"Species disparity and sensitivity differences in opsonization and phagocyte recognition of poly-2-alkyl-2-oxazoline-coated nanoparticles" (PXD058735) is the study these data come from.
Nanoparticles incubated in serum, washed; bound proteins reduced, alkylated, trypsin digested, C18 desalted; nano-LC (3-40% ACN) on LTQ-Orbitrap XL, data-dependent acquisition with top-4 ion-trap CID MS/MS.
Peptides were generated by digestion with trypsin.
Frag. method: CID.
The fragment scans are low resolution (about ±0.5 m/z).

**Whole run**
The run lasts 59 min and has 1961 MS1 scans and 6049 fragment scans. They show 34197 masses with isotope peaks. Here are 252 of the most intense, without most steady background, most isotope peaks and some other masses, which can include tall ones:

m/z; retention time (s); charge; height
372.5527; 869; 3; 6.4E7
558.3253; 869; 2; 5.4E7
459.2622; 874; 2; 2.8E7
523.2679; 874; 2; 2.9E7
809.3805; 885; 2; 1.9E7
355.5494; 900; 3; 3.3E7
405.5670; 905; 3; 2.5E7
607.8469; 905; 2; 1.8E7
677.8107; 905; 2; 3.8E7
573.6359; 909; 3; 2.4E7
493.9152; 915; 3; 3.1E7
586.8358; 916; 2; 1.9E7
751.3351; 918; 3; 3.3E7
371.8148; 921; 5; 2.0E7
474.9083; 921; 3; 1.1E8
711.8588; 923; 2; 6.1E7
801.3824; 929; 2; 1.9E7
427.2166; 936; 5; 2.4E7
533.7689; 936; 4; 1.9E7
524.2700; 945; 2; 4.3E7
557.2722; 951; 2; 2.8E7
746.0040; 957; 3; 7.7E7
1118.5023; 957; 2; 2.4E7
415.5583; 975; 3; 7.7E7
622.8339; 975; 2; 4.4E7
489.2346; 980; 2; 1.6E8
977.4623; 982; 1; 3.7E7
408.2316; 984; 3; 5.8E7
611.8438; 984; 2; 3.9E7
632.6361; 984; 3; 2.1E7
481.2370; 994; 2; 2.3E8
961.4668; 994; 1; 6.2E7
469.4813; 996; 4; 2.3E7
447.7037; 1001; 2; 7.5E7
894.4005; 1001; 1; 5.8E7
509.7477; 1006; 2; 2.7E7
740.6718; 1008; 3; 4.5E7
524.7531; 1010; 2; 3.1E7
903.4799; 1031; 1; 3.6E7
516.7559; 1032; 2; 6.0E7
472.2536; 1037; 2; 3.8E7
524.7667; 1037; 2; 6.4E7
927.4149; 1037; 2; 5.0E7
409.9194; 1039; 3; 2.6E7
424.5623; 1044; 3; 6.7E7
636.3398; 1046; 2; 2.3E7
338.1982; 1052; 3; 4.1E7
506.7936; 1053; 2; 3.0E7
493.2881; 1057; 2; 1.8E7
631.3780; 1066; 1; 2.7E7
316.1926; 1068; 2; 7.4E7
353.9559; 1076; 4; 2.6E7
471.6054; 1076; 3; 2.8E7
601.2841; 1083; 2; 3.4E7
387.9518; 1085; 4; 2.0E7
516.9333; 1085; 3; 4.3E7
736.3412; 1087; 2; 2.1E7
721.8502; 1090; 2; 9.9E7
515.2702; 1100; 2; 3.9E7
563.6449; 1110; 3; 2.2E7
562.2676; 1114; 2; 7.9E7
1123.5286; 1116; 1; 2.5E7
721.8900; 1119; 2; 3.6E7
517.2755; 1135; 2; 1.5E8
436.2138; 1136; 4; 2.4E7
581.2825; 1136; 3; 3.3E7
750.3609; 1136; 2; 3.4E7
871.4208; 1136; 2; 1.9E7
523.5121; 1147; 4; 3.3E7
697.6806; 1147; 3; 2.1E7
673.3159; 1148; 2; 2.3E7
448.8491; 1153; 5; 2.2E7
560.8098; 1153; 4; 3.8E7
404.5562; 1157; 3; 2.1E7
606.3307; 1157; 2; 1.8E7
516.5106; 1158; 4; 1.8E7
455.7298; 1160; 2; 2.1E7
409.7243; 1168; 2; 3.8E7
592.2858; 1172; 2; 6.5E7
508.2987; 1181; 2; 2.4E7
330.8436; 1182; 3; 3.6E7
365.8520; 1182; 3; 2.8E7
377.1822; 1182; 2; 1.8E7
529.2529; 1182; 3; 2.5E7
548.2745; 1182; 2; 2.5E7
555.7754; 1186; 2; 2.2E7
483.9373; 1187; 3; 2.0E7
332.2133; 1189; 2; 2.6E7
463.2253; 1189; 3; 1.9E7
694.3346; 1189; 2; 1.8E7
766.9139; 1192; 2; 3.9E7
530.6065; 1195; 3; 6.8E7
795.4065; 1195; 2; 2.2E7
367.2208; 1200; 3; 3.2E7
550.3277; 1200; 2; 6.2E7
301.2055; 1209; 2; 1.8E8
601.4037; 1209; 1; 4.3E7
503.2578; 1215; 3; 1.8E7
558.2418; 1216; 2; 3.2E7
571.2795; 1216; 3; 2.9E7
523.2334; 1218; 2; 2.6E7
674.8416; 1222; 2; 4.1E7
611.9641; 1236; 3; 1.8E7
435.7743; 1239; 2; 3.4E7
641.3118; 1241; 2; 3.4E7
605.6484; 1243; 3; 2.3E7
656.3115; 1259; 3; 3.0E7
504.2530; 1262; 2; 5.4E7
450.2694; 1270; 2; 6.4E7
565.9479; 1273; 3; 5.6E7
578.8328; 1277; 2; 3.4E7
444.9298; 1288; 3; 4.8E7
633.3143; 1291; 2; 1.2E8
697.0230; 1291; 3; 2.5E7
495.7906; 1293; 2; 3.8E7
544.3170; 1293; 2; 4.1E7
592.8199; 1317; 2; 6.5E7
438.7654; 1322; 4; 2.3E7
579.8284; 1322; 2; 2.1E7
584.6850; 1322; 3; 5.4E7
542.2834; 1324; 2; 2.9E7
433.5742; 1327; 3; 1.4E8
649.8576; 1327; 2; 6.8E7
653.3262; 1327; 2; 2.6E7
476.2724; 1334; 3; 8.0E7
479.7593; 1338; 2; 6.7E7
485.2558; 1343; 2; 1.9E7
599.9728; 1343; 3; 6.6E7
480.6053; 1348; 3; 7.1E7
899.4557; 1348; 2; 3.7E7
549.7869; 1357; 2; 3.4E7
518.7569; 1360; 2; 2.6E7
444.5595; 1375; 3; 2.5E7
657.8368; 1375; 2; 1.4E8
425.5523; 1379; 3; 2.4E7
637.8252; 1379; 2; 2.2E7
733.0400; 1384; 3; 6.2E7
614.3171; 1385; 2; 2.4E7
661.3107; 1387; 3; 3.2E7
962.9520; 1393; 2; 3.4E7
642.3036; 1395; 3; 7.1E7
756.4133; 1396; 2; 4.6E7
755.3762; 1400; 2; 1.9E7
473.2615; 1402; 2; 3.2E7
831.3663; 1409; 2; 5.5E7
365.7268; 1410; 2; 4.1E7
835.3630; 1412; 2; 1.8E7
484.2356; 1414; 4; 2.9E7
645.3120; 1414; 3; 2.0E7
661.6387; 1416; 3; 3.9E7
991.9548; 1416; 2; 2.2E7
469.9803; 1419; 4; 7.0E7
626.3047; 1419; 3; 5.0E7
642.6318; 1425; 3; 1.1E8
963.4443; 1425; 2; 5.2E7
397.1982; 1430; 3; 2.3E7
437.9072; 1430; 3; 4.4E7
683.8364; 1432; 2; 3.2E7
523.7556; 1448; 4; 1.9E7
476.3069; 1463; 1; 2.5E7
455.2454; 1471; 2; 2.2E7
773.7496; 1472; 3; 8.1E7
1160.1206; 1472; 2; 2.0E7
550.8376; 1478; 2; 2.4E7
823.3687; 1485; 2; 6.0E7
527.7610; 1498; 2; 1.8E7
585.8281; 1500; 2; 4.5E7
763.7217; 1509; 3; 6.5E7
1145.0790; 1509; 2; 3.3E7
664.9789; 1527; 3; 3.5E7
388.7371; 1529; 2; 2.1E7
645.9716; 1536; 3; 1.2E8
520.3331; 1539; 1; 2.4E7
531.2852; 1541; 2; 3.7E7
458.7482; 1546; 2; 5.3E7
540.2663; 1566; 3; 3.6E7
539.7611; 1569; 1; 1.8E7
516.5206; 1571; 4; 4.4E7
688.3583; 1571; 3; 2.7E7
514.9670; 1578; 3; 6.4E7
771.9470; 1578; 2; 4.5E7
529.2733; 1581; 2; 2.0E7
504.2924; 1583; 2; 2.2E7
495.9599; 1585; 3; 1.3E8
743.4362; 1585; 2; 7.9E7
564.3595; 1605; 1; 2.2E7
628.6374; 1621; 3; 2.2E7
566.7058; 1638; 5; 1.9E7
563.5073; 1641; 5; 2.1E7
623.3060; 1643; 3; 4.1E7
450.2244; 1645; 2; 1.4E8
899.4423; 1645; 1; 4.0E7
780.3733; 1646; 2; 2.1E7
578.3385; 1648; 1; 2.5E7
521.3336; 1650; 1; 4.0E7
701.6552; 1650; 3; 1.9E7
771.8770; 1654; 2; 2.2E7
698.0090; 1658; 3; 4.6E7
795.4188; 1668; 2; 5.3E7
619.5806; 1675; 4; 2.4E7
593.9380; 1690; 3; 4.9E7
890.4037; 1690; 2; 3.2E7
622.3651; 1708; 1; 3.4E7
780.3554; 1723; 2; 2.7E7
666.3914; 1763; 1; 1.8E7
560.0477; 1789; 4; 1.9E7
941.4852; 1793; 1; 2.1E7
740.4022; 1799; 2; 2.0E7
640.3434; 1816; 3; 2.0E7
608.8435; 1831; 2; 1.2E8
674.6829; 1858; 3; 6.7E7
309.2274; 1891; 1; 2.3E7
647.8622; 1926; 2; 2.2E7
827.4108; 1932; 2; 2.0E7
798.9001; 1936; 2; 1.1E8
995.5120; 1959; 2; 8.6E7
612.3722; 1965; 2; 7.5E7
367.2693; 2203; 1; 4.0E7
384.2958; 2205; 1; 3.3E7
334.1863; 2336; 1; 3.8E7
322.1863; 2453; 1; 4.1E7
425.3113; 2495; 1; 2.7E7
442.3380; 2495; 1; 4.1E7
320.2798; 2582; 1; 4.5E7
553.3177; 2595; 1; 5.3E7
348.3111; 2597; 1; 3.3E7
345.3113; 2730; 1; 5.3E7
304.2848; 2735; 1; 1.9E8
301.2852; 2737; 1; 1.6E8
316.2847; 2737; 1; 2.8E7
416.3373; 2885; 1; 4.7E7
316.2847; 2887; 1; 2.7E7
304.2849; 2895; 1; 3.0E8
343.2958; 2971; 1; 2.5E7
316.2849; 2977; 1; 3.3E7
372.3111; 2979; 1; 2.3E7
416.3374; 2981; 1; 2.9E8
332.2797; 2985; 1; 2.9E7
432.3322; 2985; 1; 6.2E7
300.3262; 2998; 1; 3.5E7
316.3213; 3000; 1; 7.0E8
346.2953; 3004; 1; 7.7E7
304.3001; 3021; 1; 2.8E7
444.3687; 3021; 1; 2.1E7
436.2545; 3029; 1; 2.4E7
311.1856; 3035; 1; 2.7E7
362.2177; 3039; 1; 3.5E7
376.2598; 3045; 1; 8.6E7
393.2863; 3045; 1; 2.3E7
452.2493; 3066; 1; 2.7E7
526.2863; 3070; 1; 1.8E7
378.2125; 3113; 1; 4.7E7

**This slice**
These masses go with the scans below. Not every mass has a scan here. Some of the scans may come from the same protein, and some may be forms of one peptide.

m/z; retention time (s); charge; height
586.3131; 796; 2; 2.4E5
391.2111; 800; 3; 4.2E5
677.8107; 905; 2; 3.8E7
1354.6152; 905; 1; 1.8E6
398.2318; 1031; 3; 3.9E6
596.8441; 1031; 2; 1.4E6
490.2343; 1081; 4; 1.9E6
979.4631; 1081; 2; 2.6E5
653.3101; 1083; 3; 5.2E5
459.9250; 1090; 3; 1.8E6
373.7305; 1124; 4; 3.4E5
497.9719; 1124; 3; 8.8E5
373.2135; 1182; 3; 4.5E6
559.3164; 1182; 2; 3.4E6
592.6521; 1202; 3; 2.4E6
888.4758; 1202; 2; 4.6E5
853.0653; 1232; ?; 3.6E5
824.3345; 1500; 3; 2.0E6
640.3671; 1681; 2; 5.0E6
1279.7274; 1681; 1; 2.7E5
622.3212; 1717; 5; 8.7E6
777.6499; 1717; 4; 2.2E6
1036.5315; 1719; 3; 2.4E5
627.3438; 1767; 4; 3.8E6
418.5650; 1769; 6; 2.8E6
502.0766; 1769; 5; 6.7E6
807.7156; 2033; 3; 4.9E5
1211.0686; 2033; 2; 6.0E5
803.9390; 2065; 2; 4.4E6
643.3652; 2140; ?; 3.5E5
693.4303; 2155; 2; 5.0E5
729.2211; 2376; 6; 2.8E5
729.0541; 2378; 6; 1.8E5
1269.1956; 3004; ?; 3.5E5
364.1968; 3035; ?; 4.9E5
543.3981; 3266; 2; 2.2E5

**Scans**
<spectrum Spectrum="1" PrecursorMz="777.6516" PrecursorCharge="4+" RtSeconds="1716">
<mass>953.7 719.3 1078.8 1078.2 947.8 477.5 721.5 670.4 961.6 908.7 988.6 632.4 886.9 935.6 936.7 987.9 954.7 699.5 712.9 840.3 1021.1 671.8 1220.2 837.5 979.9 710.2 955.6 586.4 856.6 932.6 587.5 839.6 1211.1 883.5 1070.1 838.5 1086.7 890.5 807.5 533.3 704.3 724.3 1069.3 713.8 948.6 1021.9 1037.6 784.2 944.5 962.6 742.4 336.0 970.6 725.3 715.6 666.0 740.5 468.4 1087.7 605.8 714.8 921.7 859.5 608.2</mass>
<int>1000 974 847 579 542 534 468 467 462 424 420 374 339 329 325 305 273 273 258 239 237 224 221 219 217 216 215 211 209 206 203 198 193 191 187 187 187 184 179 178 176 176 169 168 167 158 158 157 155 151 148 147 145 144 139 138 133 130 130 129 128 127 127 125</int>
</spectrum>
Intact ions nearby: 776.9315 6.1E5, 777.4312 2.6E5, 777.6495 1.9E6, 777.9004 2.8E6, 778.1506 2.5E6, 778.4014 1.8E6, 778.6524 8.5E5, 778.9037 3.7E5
Match: LLSHC(cam)LLVTLAAHHPDDFNPSVHASLDK
Probability: 99%
Could also be: none close
From: Hemoglobin subunit alpha (HBA, P01965, Sus scrofa) (or a close relative)
Assignments: {"336.0": "y6²⁺", "477.5": "y9²⁺", "533.3": "y5", "608.2": "y11²⁺", "632.4": "b17³⁺", "670.4": "y6", "715.6": "b13²⁺", "719.3": "b19³⁺", "724.3": "b6", "784.2": "b14²⁺", "837.5": "b7", "840.3": "y15²⁺", "856.6": "y8", "859.5": "b23³⁺", "886.9": "y24³⁺", "908.7": "y16²⁺", "947.8": "b17²⁺", "953.7": "y9", "954.7": "y9 M+1", "961.6": "y26³⁺", "979.9": "y18²⁺", "987.9": "b27³⁺", "1021.1": "b18²⁺", "1037.6": "b9", "1069.3": "b19-H2O²⁺", "1078.2": "b19²⁺", "1086.7": "y20²⁺"}

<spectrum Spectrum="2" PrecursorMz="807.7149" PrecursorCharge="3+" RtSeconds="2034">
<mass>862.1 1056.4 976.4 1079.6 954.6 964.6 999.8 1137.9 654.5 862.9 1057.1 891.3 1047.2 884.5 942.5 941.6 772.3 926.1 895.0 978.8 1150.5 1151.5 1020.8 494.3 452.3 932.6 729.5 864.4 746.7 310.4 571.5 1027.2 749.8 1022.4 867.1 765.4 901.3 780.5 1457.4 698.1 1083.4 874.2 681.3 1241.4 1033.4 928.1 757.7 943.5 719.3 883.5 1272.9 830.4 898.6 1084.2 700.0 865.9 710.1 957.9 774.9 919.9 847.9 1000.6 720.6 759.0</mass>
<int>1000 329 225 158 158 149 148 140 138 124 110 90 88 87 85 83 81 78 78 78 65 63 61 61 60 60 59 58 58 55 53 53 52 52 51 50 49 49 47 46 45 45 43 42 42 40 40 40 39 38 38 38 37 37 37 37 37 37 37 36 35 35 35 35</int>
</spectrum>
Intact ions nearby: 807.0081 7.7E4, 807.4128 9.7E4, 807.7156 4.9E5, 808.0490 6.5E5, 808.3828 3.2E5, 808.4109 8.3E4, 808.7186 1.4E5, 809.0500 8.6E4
Match: AALTITGAQAEDEADYFC(cam)ALYK
Probability: 99%
Could also be: none close
From: Ig-like domain-containing protein (A0A8D0YX64, Sus scrofa)
Assignments: {"310.4": "y2", "571.5": "b6", "654.5": "y5", "698.1": "y11²⁺", "729.5": "b15²⁺", "862.1": "y14²⁺", "884.5": "b17²⁺", "898.6": "b10", "926.1": "y16²⁺", "964.6": "y7", "976.4": "y17²⁺", "999.8": "b19²⁺ or a11", "1056.4": "b20²⁺", "1079.6": "y8", "1137.9": "b21²⁺"}

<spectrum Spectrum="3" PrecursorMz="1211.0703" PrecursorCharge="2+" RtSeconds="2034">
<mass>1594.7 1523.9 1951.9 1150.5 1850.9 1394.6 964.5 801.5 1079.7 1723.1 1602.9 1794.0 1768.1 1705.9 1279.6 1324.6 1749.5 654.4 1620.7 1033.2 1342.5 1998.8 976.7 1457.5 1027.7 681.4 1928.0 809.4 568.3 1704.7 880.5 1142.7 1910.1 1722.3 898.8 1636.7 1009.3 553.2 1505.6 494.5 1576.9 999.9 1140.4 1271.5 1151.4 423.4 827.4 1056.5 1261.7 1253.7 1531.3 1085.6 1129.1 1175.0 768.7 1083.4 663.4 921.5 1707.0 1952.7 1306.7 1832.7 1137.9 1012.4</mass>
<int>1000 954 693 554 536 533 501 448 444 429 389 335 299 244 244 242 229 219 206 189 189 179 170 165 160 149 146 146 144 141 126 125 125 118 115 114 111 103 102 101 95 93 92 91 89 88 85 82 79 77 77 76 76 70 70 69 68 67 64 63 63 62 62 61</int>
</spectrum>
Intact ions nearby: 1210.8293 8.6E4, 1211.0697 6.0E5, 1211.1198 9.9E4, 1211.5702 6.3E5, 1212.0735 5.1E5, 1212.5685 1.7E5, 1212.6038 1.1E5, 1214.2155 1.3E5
Same neutral mass as scan 2, at another charge and at about the same time. Recurring here: that scan's b10, y5, y7, y8 and y17²⁺.
Match: AALTITGAQAEDEADYFC(cam)ALYK
Probability: 99%
Could also be: none close
From: Ig-like domain-containing protein (A0A8D0YX64, Sus scrofa)
Assignments: {"423.4": "y3", "494.5": "y4", "553.2": "b6-H2O", "654.4": "y5", "681.4": "b8-H2O", "801.5": "y6", "809.4": "b9-H2O", "827.4": "b9", "880.5": "b10-H2O", "898.8": "b10", "964.5": "y7", "976.7": "y17²⁺", "1027.7": "b11", "1033.2": "y18²⁺", "1079.7": "y8", "1083.4": "y19²⁺", "1140.4": "y20²⁺", "1142.7": "b12", "1150.5": "y9", "1151.4": "y9 M+1", "1253.7": "b13-H2O", "1261.7": "y10-H2O", "1271.5": "b13", "1279.6": "y10", "1324.6": "b14-H2O", "1394.6": "y11", "1457.5": "b15", "1505.6": "y12-H2O", "1523.9": "y12", "1576.9": "y13-H2O", "1594.7": "y13", "1602.9": "b16-H2O", "1620.7": "b16", "1704.7": "y14-H2O", "1705.9": "y14-NH3", "1707.0": "y14-NH3 M+1", "1723.1": "y14", "1768.1": "b17", "1794.0": "y15", "1832.7": "y16-H2O", "1850.9": "y16", "1910.1": "b18-H2O", "1928.0": "b18", "1951.9": "y17", "1998.8": "b19"}

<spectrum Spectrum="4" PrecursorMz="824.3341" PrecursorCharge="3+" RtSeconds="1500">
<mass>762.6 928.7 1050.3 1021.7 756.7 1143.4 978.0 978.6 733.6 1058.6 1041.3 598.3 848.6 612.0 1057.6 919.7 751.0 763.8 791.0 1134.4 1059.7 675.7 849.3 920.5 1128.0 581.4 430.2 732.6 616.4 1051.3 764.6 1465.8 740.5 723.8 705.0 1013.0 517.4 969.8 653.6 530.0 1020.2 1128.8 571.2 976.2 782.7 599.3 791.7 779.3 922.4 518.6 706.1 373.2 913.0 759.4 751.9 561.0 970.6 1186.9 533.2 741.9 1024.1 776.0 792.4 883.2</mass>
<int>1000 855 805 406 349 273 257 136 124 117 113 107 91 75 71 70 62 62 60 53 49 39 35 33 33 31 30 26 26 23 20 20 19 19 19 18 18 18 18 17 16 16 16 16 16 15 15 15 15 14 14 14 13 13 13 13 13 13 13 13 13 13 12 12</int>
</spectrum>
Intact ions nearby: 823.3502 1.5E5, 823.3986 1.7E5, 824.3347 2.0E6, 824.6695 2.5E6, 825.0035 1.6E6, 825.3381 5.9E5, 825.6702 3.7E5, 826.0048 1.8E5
Match: GEWGSVC(cam)DDGWGEEEDRTVC(cam)K
Probability: 99%
Could also be: none close
From: CD5 molecule like (CD5L, F1RN76, Sus scrofa)
Assignments: {"430.2": "b4", "598.3": "b6-H2O", "599.3": "b6-H2O M+1", "612.0": "y10²⁺", "616.4": "b6", "733.6": "y12²⁺", "756.7": "y19-H2O³⁺ or y19-NH3³⁺", "762.6": "y19³⁺", "791.0": "y13²⁺", "848.6": "y14²⁺", "928.7": "y15²⁺", "978.0": "y16²⁺", "1021.7": "y17²⁺", "1041.3": "y18-H2O²⁺ or y18-NH3²⁺", "1050.3": "y18²⁺", "1143.4": "y19²⁺"}

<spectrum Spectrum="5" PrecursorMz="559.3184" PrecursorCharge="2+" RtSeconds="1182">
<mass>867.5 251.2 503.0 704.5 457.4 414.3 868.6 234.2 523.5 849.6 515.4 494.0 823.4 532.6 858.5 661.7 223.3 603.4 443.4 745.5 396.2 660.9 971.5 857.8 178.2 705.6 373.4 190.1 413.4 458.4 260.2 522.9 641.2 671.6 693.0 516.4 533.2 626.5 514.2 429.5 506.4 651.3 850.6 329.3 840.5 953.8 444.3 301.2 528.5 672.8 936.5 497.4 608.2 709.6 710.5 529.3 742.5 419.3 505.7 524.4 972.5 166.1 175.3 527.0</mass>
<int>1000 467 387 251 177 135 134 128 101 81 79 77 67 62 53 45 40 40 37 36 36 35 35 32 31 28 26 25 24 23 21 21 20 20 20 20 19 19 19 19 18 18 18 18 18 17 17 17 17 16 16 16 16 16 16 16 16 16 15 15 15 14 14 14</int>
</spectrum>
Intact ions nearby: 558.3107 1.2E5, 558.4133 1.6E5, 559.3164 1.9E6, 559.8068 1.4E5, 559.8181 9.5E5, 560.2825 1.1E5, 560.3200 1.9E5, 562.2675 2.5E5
Match: LHYTTEIIK
Probability: 99%
Could also be: none close
From: Complement C1r subcomponent (C1R, A0A8D1UT51, Sus scrofa)
Assignments: {"223.3": "a2", "234.2": "b2-NH3", "251.2": "b2", "260.2": "y2", "373.4": "y3", "396.2": "b3-H2O", "414.3": "b3", "503.0": "y8²⁺", "515.4": "b4", "516.4": "b4 M+1", "603.4": "y5", "704.5": "y6", "705.6": "y6 M+1", "745.5": "b6", "849.6": "y7-H2O", "850.6": "y7-H2O M+1", "858.5": "b7", "867.5": "y7", "868.6": "y7 M+1", "971.5": "b8", "972.5": "b8 M+1"}

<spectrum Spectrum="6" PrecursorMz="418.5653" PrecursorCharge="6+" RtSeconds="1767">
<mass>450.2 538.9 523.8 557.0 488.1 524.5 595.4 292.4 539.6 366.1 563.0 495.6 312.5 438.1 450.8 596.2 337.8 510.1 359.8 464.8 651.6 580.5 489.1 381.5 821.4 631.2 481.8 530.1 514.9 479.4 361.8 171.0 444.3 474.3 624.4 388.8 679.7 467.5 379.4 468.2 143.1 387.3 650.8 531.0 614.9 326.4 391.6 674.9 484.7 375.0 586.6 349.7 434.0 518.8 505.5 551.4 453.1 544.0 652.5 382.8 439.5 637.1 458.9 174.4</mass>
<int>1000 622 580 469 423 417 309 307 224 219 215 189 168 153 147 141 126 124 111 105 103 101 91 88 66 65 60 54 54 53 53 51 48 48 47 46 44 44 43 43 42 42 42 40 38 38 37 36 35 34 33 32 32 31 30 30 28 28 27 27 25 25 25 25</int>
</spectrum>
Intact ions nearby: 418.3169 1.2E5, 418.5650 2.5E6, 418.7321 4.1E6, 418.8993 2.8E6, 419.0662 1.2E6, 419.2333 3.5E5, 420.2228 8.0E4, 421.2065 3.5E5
Match: AVGHLDDLPGALSALSDLHAHKLR
Probability: 99%
Could also be: none close
From: Hemoglobin subunit alpha (HBA, P01965, Sus scrofa) (or a close relative)
Assignments: {"143.1": "a2", "171.0": "b2", "381.5": "y6²⁺", "438.1": "y7²⁺", "450.2": "y12³⁺", "488.1": "b10²⁺ or y13³⁺", "495.6": "y8²⁺", "523.8": "b11²⁺", "538.9": "y9²⁺", "563.0": "y16³⁺", "580.5": "b12²⁺", "595.4": "y10²⁺", "624.4": "y5", "821.4": "b8"}

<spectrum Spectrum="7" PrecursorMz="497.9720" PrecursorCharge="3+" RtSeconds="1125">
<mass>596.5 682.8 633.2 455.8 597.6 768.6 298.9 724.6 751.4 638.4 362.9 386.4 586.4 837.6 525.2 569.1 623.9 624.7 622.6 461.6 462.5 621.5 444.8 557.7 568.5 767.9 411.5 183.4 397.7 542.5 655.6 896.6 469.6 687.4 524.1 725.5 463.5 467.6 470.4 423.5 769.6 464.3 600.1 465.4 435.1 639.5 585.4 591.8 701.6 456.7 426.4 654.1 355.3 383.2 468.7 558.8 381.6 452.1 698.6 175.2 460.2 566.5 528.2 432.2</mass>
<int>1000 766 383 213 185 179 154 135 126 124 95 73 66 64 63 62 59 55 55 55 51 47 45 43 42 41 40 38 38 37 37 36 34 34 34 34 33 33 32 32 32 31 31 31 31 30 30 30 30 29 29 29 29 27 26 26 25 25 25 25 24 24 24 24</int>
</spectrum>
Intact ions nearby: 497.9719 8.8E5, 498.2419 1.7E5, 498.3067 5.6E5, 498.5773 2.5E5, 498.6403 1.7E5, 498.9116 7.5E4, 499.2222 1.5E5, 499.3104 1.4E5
Match: KVENALIKPINPR
Probability: 99%
Could also be: none close
From: Vitamin K-dependent protein S (A0A8D0MVW2, Sus scrofa)
Assignments: {"175.2": "y1", "298.9": "y5²⁺", "362.9": "y6²⁺", "386.4": "y3", "542.5": "b5", "568.5": "y10²⁺", "596.5": "y5", "597.6": "y5 M+1", "633.2": "y11²⁺", "638.4": "b6-NH3", "639.5": "b6-NH3 M+1", "655.6": "b6", "682.8": "y12²⁺", "724.6": "y6", "725.5": "y6 M+1", "768.6": "b7", "769.6": "b7 M+1", "837.6": "y7", "896.6": "b8"}

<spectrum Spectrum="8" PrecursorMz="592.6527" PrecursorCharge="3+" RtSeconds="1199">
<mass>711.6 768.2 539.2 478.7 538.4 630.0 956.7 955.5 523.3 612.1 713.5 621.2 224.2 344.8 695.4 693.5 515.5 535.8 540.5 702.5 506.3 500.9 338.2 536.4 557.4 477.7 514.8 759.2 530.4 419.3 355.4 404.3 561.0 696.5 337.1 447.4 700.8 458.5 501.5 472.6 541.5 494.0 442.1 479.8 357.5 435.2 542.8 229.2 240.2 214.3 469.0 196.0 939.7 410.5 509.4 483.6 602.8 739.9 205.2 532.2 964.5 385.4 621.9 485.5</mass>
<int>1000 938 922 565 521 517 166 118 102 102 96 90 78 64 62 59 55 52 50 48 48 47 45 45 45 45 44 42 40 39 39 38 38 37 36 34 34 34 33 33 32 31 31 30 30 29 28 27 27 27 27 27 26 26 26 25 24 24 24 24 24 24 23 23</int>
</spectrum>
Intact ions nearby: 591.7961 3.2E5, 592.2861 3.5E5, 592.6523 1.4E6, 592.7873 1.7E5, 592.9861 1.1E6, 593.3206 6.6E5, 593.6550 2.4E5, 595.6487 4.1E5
Match: QLIYSTNSRPTGVPSR
Probability: 99%
Could also be: none close
From: Ig-like domain-containing protein (A0A8D0YX64, Sus scrofa)
Assignments: {"214.3": "a2", "355.4": "b3", "458.5": "y4", "478.7": "y9²⁺", "515.5": "y5", "523.3": "b9-H2O²⁺", "621.2": "y12-H2O²⁺", "630.0": "y12²⁺", "711.6": "y13²⁺", "713.5": "y7", "768.2": "y14²⁺", "956.7": "y9"}

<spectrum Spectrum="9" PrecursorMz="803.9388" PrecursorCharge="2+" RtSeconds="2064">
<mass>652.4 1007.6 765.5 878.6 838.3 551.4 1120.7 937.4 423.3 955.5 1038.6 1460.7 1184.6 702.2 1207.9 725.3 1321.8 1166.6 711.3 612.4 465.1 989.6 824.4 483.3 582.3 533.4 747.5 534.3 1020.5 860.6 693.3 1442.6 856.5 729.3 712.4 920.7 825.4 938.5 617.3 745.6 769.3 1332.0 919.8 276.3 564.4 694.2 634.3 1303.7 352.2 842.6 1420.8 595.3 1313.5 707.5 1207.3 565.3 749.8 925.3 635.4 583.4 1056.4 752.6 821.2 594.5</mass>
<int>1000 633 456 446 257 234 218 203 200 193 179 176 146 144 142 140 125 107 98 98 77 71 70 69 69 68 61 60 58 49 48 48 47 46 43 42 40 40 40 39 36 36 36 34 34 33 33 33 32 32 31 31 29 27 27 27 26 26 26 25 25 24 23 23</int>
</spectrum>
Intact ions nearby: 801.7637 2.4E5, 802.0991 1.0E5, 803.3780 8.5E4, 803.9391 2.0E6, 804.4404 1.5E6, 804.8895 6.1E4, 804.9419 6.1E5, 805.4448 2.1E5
Match: VSVNSLELLTQFEK
Probability: 99%
Could also be: none close
From: Vitamin K-dependent protein S (A0A8D0MVW2, Sus scrofa)
Assignments: {"276.3": "y2", "423.3": "y3", "533.4": "y4-H2O", "551.4": "y4", "634.3": "y5-H2O", "652.4": "y5", "702.2": "y12-H2O²⁺", "711.3": "y12²⁺ or b7-H2O", "747.5": "y6-H2O", "765.5": "y6", "842.6": "b8", "860.6": "y7-H2O", "878.6": "y7", "955.5": "b9", "989.6": "y8-H2O", "1007.6": "y8", "1038.6": "b10-H2O", "1120.7": "y9", "1166.6": "b11-H2O", "1184.6": "b11", "1207.9": "y10", "1321.8": "y11", "1420.8": "y12"}

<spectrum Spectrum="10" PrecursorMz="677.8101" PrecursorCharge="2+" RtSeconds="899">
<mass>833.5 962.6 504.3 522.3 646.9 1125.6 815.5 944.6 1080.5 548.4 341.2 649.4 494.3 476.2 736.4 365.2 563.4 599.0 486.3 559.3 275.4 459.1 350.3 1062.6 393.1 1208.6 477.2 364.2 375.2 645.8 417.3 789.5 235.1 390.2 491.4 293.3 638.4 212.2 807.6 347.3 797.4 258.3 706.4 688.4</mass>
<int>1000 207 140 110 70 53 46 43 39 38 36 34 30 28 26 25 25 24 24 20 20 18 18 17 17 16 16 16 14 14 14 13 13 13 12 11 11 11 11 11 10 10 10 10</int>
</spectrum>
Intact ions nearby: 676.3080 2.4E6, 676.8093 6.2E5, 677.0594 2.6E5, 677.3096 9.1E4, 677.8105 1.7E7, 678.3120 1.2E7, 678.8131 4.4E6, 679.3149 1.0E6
Match: GTAYEPSTGTDQK
Probability: 99%
Could also be: none close
From: CD5 molecule like (CD5L, F1RN76, Sus scrofa)
Assignments: {"275.4": "y2", "365.2": "a4", "494.3": "a5", "504.3": "b5-H2O", "522.3": "b5", "548.4": "y5", "563.4": "y10²⁺", "599.0": "y11²⁺", "688.4": "b7-H2O", "706.4": "b7", "736.4": "y7", "815.5": "y8-H2O", "833.5": "y8", "944.6": "y9-H2O", "962.6": "y9", "1062.6": "b11-H2O", "1080.5": "b11", "1125.6": "y10", "1208.6": "b12"}

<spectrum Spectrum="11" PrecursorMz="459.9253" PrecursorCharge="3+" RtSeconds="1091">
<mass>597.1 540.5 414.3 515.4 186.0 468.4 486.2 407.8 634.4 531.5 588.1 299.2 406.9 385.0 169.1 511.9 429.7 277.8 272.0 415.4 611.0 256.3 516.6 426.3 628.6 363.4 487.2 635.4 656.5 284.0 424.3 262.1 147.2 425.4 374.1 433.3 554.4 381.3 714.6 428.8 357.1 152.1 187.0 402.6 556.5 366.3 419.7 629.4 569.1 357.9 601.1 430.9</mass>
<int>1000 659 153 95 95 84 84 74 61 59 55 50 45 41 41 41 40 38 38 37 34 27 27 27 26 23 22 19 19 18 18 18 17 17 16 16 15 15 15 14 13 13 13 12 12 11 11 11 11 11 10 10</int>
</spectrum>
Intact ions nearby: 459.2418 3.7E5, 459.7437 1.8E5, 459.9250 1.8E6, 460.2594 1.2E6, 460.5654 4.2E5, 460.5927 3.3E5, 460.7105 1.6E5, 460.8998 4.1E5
Match: GQLGSPLGNPPGRK
Probability: 99%
Could also be: none close
From: Complement C1r subcomponent (C1R, A0A8D1UT51, Sus scrofa)
Assignments: {"169.1": "b2-NH3", "186.0": "b2", "277.8": "y5²⁺", "299.2": "b3", "363.4": "y7²⁺", "426.3": "b5-NH3", "468.4": "y9²⁺", "511.9": "y10²⁺", "540.5": "y11²⁺", "597.1": "y12²⁺"}

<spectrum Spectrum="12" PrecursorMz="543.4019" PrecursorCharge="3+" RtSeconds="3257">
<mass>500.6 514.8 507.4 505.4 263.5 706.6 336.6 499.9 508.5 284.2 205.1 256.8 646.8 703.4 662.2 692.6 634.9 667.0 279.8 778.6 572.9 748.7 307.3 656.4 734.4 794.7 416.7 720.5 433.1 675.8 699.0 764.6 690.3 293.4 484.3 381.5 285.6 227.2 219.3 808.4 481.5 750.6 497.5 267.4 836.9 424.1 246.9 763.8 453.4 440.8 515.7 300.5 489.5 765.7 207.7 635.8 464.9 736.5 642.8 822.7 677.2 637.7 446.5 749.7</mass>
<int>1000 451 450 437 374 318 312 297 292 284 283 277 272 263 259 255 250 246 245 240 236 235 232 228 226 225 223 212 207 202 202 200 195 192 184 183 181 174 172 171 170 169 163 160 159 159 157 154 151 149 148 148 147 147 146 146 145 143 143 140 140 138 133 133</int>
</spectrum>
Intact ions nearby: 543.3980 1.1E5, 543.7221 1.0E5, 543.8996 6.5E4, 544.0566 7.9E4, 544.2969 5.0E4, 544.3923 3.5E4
Match: no confident match

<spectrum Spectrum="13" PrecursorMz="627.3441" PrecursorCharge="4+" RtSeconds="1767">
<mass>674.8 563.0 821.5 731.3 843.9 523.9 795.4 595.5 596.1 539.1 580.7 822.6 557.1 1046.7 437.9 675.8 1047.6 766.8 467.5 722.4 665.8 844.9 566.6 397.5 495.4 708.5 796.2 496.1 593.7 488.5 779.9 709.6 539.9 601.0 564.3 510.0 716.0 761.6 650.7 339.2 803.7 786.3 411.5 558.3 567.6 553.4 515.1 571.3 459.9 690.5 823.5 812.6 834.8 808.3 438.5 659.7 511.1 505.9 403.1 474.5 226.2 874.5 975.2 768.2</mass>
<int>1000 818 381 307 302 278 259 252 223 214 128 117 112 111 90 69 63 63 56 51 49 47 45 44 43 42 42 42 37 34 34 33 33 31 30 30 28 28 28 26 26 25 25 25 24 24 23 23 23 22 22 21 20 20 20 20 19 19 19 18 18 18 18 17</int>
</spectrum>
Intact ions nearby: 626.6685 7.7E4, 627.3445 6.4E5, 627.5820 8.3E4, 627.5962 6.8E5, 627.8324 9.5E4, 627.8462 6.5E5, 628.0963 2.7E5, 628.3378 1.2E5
Same neutral mass as scan 6, at another charge and at about the same time. Shared peaks include that scan's b8, b11²⁺, b12²⁺, y7²⁺, y9²⁺, y10²⁺ and y16³⁺.
Match: AVGHLDDLPGALSALSDLHAHKLR
Probability: 99%
Could also be: none close
From: Hemoglobin subunit alpha (HBA, P01965, Sus scrofa) (or a close relative)
Assignments: {"437.9": "y7²⁺", "523.9": "b11²⁺", "539.1": "y9²⁺", "553.4": "y4", "557.1": "y16-H2O³⁺ or y16-NH3³⁺", "563.0": "y16³⁺", "580.7": "b12²⁺", "595.5": "y10²⁺", "674.8": "y12²⁺", "708.5": "b7", "716.0": "b15²⁺", "731.3": "y13²⁺", "761.6": "y6", "795.4": "y15²⁺", "821.5": "b8", "822.6": "b8 M+1", "843.9": "y16²⁺"}

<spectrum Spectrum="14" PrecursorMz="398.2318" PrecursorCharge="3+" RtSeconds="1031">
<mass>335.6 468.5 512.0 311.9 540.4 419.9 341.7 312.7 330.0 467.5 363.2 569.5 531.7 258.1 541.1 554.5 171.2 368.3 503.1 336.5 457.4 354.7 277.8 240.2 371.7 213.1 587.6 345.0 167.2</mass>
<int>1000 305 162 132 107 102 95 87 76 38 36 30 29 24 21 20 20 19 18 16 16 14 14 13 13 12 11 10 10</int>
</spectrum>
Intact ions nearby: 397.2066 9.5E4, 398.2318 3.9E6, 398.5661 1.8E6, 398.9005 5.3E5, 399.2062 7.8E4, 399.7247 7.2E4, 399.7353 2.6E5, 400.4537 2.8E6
Relative to scan 11, this peptide measures about 185.08 Da lighter. Shared peaks include scan 11's y7²⁺, y10²⁺ and y11²⁺.
Match: LGSPLGNPPGRK
Probability: 99%
Could also be: none close
From: Complement C1r subcomponent (C1R, A0A8D1UT51, Sus scrofa)
Assignments: {"258.1": "b3", "312.7": "y9³⁺", "341.7": "y10³⁺", "363.2": "y7²⁺", "419.9": "y8²⁺", "468.5": "y9²⁺ or b5", "512.0": "y10²⁺", "540.4": "y11²⁺", "554.5": "y5"}

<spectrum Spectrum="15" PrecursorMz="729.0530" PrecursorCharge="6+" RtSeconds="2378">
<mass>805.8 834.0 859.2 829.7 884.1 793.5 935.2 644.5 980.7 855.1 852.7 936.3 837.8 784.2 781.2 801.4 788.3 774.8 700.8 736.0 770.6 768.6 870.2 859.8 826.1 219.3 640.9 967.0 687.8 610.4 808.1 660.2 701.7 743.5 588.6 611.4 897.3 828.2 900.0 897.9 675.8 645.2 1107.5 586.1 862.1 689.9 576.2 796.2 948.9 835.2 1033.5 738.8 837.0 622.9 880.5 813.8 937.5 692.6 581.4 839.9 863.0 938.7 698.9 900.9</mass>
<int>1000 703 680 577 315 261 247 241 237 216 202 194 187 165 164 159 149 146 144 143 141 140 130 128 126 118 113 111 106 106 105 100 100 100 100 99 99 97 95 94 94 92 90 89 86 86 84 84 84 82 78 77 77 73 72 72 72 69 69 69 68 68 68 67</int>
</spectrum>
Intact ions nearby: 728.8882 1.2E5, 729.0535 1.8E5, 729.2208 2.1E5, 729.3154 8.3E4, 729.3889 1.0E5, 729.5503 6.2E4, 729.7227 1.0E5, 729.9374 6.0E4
Match: LLSHC(cam)LLVTLAAHHPDDFNPSVHASLDKFLANVSTVLTSK as its M+1 isotope
Probability: 45%
Could also be: LLSHC(cam)LLVTLAAHHPDDFN(deam)PSVHASLDKFLANVSTVLTSK (15%); LLSHC(cam)LLVTLAAHHPDDFNPSVHASLDKFLAN(deam)VSTVLTSK (5%)
The 1 Da shift has two readings: isotope or deamidation.
From: Hemoglobin subunit alpha (HBA, P01965, Sus scrofa) (or a close relative), if the peptide is right
Assignments (first sequence): {"738.8": "y21³⁺", "834.0": "y8", "835.2": "y8 M+1", "859.2": "b23³⁺", "862.1": "y16²⁺", "1107.5": "y21²⁺"}

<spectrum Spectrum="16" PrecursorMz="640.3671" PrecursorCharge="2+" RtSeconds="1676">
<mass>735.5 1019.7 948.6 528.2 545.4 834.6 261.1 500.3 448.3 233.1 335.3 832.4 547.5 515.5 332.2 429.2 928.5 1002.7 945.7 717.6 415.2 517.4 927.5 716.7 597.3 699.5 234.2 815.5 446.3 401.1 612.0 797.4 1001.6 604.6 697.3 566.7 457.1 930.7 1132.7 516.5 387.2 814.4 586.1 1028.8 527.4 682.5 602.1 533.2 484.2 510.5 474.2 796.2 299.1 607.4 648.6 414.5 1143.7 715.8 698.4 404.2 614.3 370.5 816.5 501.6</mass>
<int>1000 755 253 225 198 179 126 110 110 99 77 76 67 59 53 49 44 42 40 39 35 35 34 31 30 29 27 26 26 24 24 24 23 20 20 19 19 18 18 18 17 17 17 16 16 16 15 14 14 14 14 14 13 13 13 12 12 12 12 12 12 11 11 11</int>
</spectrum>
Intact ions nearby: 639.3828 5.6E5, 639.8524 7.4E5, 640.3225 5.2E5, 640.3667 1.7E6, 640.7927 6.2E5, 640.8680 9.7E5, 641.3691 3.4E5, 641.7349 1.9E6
Match: FLANVSTVLTSK
Probability: 99%
Could also be: none close
From: Hemoglobin subunit alpha (HBA, P01965, Sus scrofa) (or a close relative)
Assignments: {"233.1": "a2", "261.1": "b2", "332.2": "b3", "335.3": "y3", "429.2": "b4-NH3", "446.3": "b4", "448.3": "y4", "517.4": "a5", "528.2": "b5-NH3", "545.4": "b5", "547.5": "y5", "717.6": "y7-H2O", "735.5": "y7", "815.5": "b8-NH3", "832.4": "b8", "834.6": "y8", "927.5": "b9-H2O", "945.7": "b9", "948.6": "y9", "1001.6": "y10-H2O", "1002.7": "y10-NH3", "1019.7": "y10"}

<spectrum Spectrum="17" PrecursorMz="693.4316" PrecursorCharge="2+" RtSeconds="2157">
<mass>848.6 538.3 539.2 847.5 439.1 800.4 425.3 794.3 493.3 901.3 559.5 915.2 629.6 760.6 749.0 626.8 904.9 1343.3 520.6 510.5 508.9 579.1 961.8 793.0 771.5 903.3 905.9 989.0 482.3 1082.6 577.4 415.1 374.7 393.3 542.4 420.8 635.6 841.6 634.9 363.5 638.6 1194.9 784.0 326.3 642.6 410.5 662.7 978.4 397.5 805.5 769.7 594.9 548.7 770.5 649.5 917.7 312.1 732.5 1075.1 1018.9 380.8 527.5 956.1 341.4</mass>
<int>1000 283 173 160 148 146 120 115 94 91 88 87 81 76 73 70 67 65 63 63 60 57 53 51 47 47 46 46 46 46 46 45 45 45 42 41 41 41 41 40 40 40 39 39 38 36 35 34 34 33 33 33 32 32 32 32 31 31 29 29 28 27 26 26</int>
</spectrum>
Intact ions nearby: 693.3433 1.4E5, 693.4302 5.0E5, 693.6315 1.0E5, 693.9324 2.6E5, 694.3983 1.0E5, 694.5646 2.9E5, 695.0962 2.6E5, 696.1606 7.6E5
Match: LVVLLPLVGGYSR
Probability: 99%
Could also be: none close
From: Subtilisin/kexin-like protease PC9 (A0A8D1KZX3, Sus scrofa)
Assignments: {"397.5": "a4", "425.3": "y3 or b4", "482.3": "y4", "510.5": "a5", "520.6": "b5-H2O", "538.3": "b5 or y10²⁺", "635.6": "b6", "847.5": "b8", "848.6": "y8"}

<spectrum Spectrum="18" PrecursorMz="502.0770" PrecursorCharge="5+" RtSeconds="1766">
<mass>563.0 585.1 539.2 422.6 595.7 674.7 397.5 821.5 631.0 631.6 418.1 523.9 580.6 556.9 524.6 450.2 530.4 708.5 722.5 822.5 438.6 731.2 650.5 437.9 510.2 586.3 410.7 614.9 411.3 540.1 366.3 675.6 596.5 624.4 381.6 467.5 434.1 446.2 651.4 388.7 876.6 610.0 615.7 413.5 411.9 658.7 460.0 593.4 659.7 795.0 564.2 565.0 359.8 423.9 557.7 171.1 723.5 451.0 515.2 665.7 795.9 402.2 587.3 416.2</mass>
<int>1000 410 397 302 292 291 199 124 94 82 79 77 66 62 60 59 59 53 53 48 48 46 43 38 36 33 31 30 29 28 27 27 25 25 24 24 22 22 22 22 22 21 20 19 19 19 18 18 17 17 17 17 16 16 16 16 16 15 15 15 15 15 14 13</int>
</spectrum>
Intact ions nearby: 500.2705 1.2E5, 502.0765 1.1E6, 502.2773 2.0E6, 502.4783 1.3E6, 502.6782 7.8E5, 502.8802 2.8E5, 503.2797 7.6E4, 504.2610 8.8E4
The same neutral mass as scan 6, in a different charge state and at about the same time. Shared peaks include that scan's b8, y5, y9²⁺, y10²⁺ and y16³⁺.
Match: AVGHLDDLPGALSALSDLHAHKLR
Probability: 99%
Could also be: none close
From: Hemoglobin subunit alpha (HBA, P01965, Sus scrofa) (or a close relative)
Assignments: {"539.2": "y9²⁺", "563.0": "y16³⁺", "595.7": "y10²⁺", "624.4": "y5", "631.0": "y11²⁺", "674.7": "y12²⁺", "821.5": "b8", "822.5": "b8 M+1"}

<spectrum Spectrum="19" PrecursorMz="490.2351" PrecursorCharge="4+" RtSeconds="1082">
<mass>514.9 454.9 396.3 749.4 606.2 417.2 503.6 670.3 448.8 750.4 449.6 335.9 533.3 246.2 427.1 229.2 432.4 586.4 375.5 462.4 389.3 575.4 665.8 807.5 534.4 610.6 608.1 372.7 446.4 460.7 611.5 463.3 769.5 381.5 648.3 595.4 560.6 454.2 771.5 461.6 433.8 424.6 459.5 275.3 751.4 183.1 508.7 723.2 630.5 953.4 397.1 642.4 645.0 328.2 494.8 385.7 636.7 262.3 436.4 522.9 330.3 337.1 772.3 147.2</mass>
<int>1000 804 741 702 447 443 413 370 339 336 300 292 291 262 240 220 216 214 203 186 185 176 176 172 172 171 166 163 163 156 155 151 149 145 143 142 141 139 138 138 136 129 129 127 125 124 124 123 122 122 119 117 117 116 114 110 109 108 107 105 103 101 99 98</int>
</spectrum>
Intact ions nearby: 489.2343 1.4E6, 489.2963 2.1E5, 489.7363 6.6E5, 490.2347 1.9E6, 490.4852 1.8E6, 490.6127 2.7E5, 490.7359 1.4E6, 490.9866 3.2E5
Against scan 1, the neutral mass is about 1149.67 Da lighter. The peaks in common include scan 1's y5, y6, y9 and y11²⁺. Moved by the same mass, divided by the ion's charge: that scan's b17²⁺ to 372.7 (b7²⁺ here), b18²⁺ to 446.4 (b8²⁺ here), b19²⁺ to 503.6 (b9²⁺ here).
Match: AAHHPDDFNPSVHASLDK
Probability: 99%
Could also be: none close
From: Hemoglobin subunit alpha (HBA, P01965, Sus scrofa) (or a close relative)
Assignments: {"147.2": "y1", "262.3": "y2", "335.9": "y6²⁺ or b9³⁺", "372.7": "b7²⁺", "417.2": "b4", "446.4": "b8²⁺", "462.4": "y4", "503.6": "b9²⁺", "514.9": "y14³⁺", "533.3": "y5", "595.4": "b11²⁺", "606.2": "y16³⁺", "608.1": "y11²⁺", "645.0": "b12²⁺", "670.3": "y6", "723.2": "y13²⁺", "769.5": "y7", "771.5": "y14²⁺", "953.4": "y9"}

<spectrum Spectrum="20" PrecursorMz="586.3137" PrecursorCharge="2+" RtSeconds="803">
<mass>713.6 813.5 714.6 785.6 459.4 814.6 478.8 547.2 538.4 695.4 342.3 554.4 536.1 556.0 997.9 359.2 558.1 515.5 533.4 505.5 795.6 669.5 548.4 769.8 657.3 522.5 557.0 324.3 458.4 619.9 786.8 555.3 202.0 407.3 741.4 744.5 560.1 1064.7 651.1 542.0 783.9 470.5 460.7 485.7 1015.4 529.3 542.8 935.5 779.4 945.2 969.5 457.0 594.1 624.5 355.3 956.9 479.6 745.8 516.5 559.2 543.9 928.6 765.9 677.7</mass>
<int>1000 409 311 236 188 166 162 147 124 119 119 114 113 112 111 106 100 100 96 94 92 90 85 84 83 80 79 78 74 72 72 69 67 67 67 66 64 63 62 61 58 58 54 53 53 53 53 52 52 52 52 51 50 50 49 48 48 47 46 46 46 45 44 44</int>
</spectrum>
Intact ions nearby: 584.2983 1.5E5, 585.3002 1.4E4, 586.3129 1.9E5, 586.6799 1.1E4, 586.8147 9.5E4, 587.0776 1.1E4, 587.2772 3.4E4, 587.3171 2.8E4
Compared with scan 8, this peptide measures about 604.32 Da lighter. Shared peaks include scan 8's y4, y5, y7 and y9²⁺.
Match: TNSRPTGVPSR
Probability: 99%
Could also be: none close
From: Ig-like domain-containing protein (A0A8D0YX64, Sus scrofa)
Assignments: {"342.3": "y3-NH3", "359.2": "y3", "458.4": "y4", "459.4": "b4", "478.8": "y9²⁺", "515.5": "y5", "516.5": "y5 M+1", "536.1": "y10²⁺", "538.4": "b5-H2O", "657.3": "b6", "713.6": "y7", "714.6": "y7 M+1", "795.6": "b8-H2O", "813.5": "b8", "814.6": "b8 M+1"}

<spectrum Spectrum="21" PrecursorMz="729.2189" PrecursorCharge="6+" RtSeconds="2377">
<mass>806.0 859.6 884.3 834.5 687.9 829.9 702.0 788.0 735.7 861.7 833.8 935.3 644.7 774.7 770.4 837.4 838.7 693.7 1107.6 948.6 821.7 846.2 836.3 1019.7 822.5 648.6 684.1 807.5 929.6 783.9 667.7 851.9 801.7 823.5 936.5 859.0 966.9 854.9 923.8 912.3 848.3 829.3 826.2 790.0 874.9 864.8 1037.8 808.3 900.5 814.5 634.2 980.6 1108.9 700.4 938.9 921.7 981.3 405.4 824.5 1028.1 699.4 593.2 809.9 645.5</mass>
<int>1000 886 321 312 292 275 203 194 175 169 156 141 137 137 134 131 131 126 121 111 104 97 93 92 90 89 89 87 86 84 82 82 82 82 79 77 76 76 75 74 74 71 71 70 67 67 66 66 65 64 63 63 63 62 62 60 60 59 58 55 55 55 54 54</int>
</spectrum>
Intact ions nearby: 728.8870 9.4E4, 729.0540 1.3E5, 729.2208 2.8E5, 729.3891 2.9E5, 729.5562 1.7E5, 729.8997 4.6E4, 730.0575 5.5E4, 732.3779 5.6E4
Match: LLSHC(cam)LLVTLAAHHPDDFN(deam)PSVHASLDKFLANVSTVLTSK as its M+1 isotope
Probability: 45%
Could also be: LLSHC(cam)LLVTLAAHHPDDFNPSVHASLDKFLANVSTVLTSK as its M+2 isotope (40%)
The 1 Da shift has two readings: isotope or deamidation.
From: Hemoglobin subunit alpha (HBA, P01965, Sus scrofa) (or a close relative)
Assignments (first sequence): {"648.6": "y6", "783.9": "b14²⁺", "834.5": "y8", "859.6": "b23³⁺", "935.3": "y26³⁺", "936.5": "b8", "948.6": "y9", "1019.7": "y10", "1037.8": "b9", "1107.6": "y21²⁺"}

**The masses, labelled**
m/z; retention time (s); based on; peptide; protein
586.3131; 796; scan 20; TNSRPTGVPSR; Ig-like domain-containing protein (A0A8D0YX64)
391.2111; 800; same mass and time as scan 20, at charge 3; TNSRPTGVPSR; Ig-like domain-containing protein (A0A8D0YX64)
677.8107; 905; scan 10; GTAYEPSTGTDQK; CD5L
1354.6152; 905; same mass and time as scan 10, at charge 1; GTAYEPSTGTDQK; CD5L
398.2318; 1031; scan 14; LGSPLGNPPGRK; C1R
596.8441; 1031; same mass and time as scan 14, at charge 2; LGSPLGNPPGRK; C1R
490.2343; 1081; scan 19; AAHHPDDFNPSVHASLDK; HBA (or a close relative)
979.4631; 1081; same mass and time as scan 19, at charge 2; AAHHPDDFNPSVHASLDK; HBA (or a close relative)
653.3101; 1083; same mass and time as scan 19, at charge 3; AAHHPDDFNPSVHASLDK; HBA (or a close relative)
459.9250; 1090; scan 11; GQLGSPLGNPPGRK; C1R
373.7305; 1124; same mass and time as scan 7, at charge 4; KVENALIKPINPR; Vitamin K-dependent protein S (A0A8D0MVW2)
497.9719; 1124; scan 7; KVENALIKPINPR; Vitamin K-dependent protein S (A0A8D0MVW2)
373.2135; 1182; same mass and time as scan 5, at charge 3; LHYTTEIIK; C1R
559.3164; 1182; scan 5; LHYTTEIIK; C1R
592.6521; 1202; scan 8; QLIYSTNSRPTGVPSR; Ig-like domain-containing protein (A0A8D0YX64)
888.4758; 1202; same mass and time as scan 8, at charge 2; QLIYSTNSRPTGVPSR; Ig-like domain-containing protein (A0A8D0YX64)
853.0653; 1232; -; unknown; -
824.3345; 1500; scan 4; GEWGSVC(cam)DDGWGEEEDRTVC(cam)K; CD5L
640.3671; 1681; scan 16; FLANVSTVLTSK; HBA (or a close relative)
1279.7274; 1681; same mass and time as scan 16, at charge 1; FLANVSTVLTSK; HBA (or a close relative)
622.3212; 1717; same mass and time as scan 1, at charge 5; LLSHC(cam)LLVTLAAHHPDDFNPSVHASLDK; HBA (or a close relative)
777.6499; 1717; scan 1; LLSHC(cam)LLVTLAAHHPDDFNPSVHASLDK; HBA (or a close relative)
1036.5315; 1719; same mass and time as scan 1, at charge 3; LLSHC(cam)LLVTLAAHHPDDFNPSVHASLDK; HBA (or a close relative)
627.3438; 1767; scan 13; AVGHLDDLPGALSALSDLHAHKLR; HBA (or a close relative)
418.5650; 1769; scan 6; AVGHLDDLPGALSALSDLHAHKLR; HBA (or a close relative)
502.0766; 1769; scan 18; AVGHLDDLPGALSALSDLHAHKLR; HBA (or a close relative)
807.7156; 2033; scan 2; AALTITGAQAEDEADYFC(cam)ALYK; Ig-like domain-containing protein (A0A8D0YX64)
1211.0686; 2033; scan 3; AALTITGAQAEDEADYFC(cam)ALYK; Ig-like domain-containing protein (A0A8D0YX64)
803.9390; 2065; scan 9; VSVNSLELLTQFEK; Vitamin K-dependent protein S (A0A8D0MVW2)
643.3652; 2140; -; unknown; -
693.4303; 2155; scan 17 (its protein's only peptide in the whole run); LVVLLPLVGGYSR; Subtilisin/kexin-like protease PC9 (A0A8D1KZX3) (rests on one peptide)
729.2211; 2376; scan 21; LLSHC(cam)LLVTLAAHHPDDFN(deam)PSVHASLDKFLANVSTVLTSK as its M+1 isotope (uncertain); HBA (or a close relative)
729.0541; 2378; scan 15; LLSHC(cam)LLVTLAAHHPDDFNPSVHASLDKFLANVSTVLTSK as its M+1 isotope (only a guess); HBA (or a close relative), if the peptide is right
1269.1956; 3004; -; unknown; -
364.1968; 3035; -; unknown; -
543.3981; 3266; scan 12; unknown; -

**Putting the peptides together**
- Scans 1, 6, 13, 16, 18, 19 and 21: 5 peptides of Hemoglobin subunit alpha (HBA, P01965, Sus scrofa). These scans cover residues 69-92 and 100-139 of its 141 residues. Scan 15 may belong here too.
- Scans 2, 3, 8 and 20: 3 peptides of Ig-like domain-containing protein (A0A8D0YX64, Sus scrofa). These scans cover residues 102-117 and 127-148 of its 156 residues.
- Scans 4 and 10: 2 peptides of CD5 molecule like (CD5L, F1RN76, Sus scrofa). These scans cover residues 183-195 and 490-510 of its 583 residues.
- Scans 5, 11 and 14: 3 peptides of Complement C1r subcomponent (C1R, A0A8D1UT51, Sus scrofa). These scans cover residues 103-116 and 314-322 of its 719 residues.
- Scans 7 and 9: 2 peptides of Vitamin K-dependent protein S (A0A8D0MVW2, Sus scrofa). These scans cover residues 460-472 and 605-618 of its 702 residues.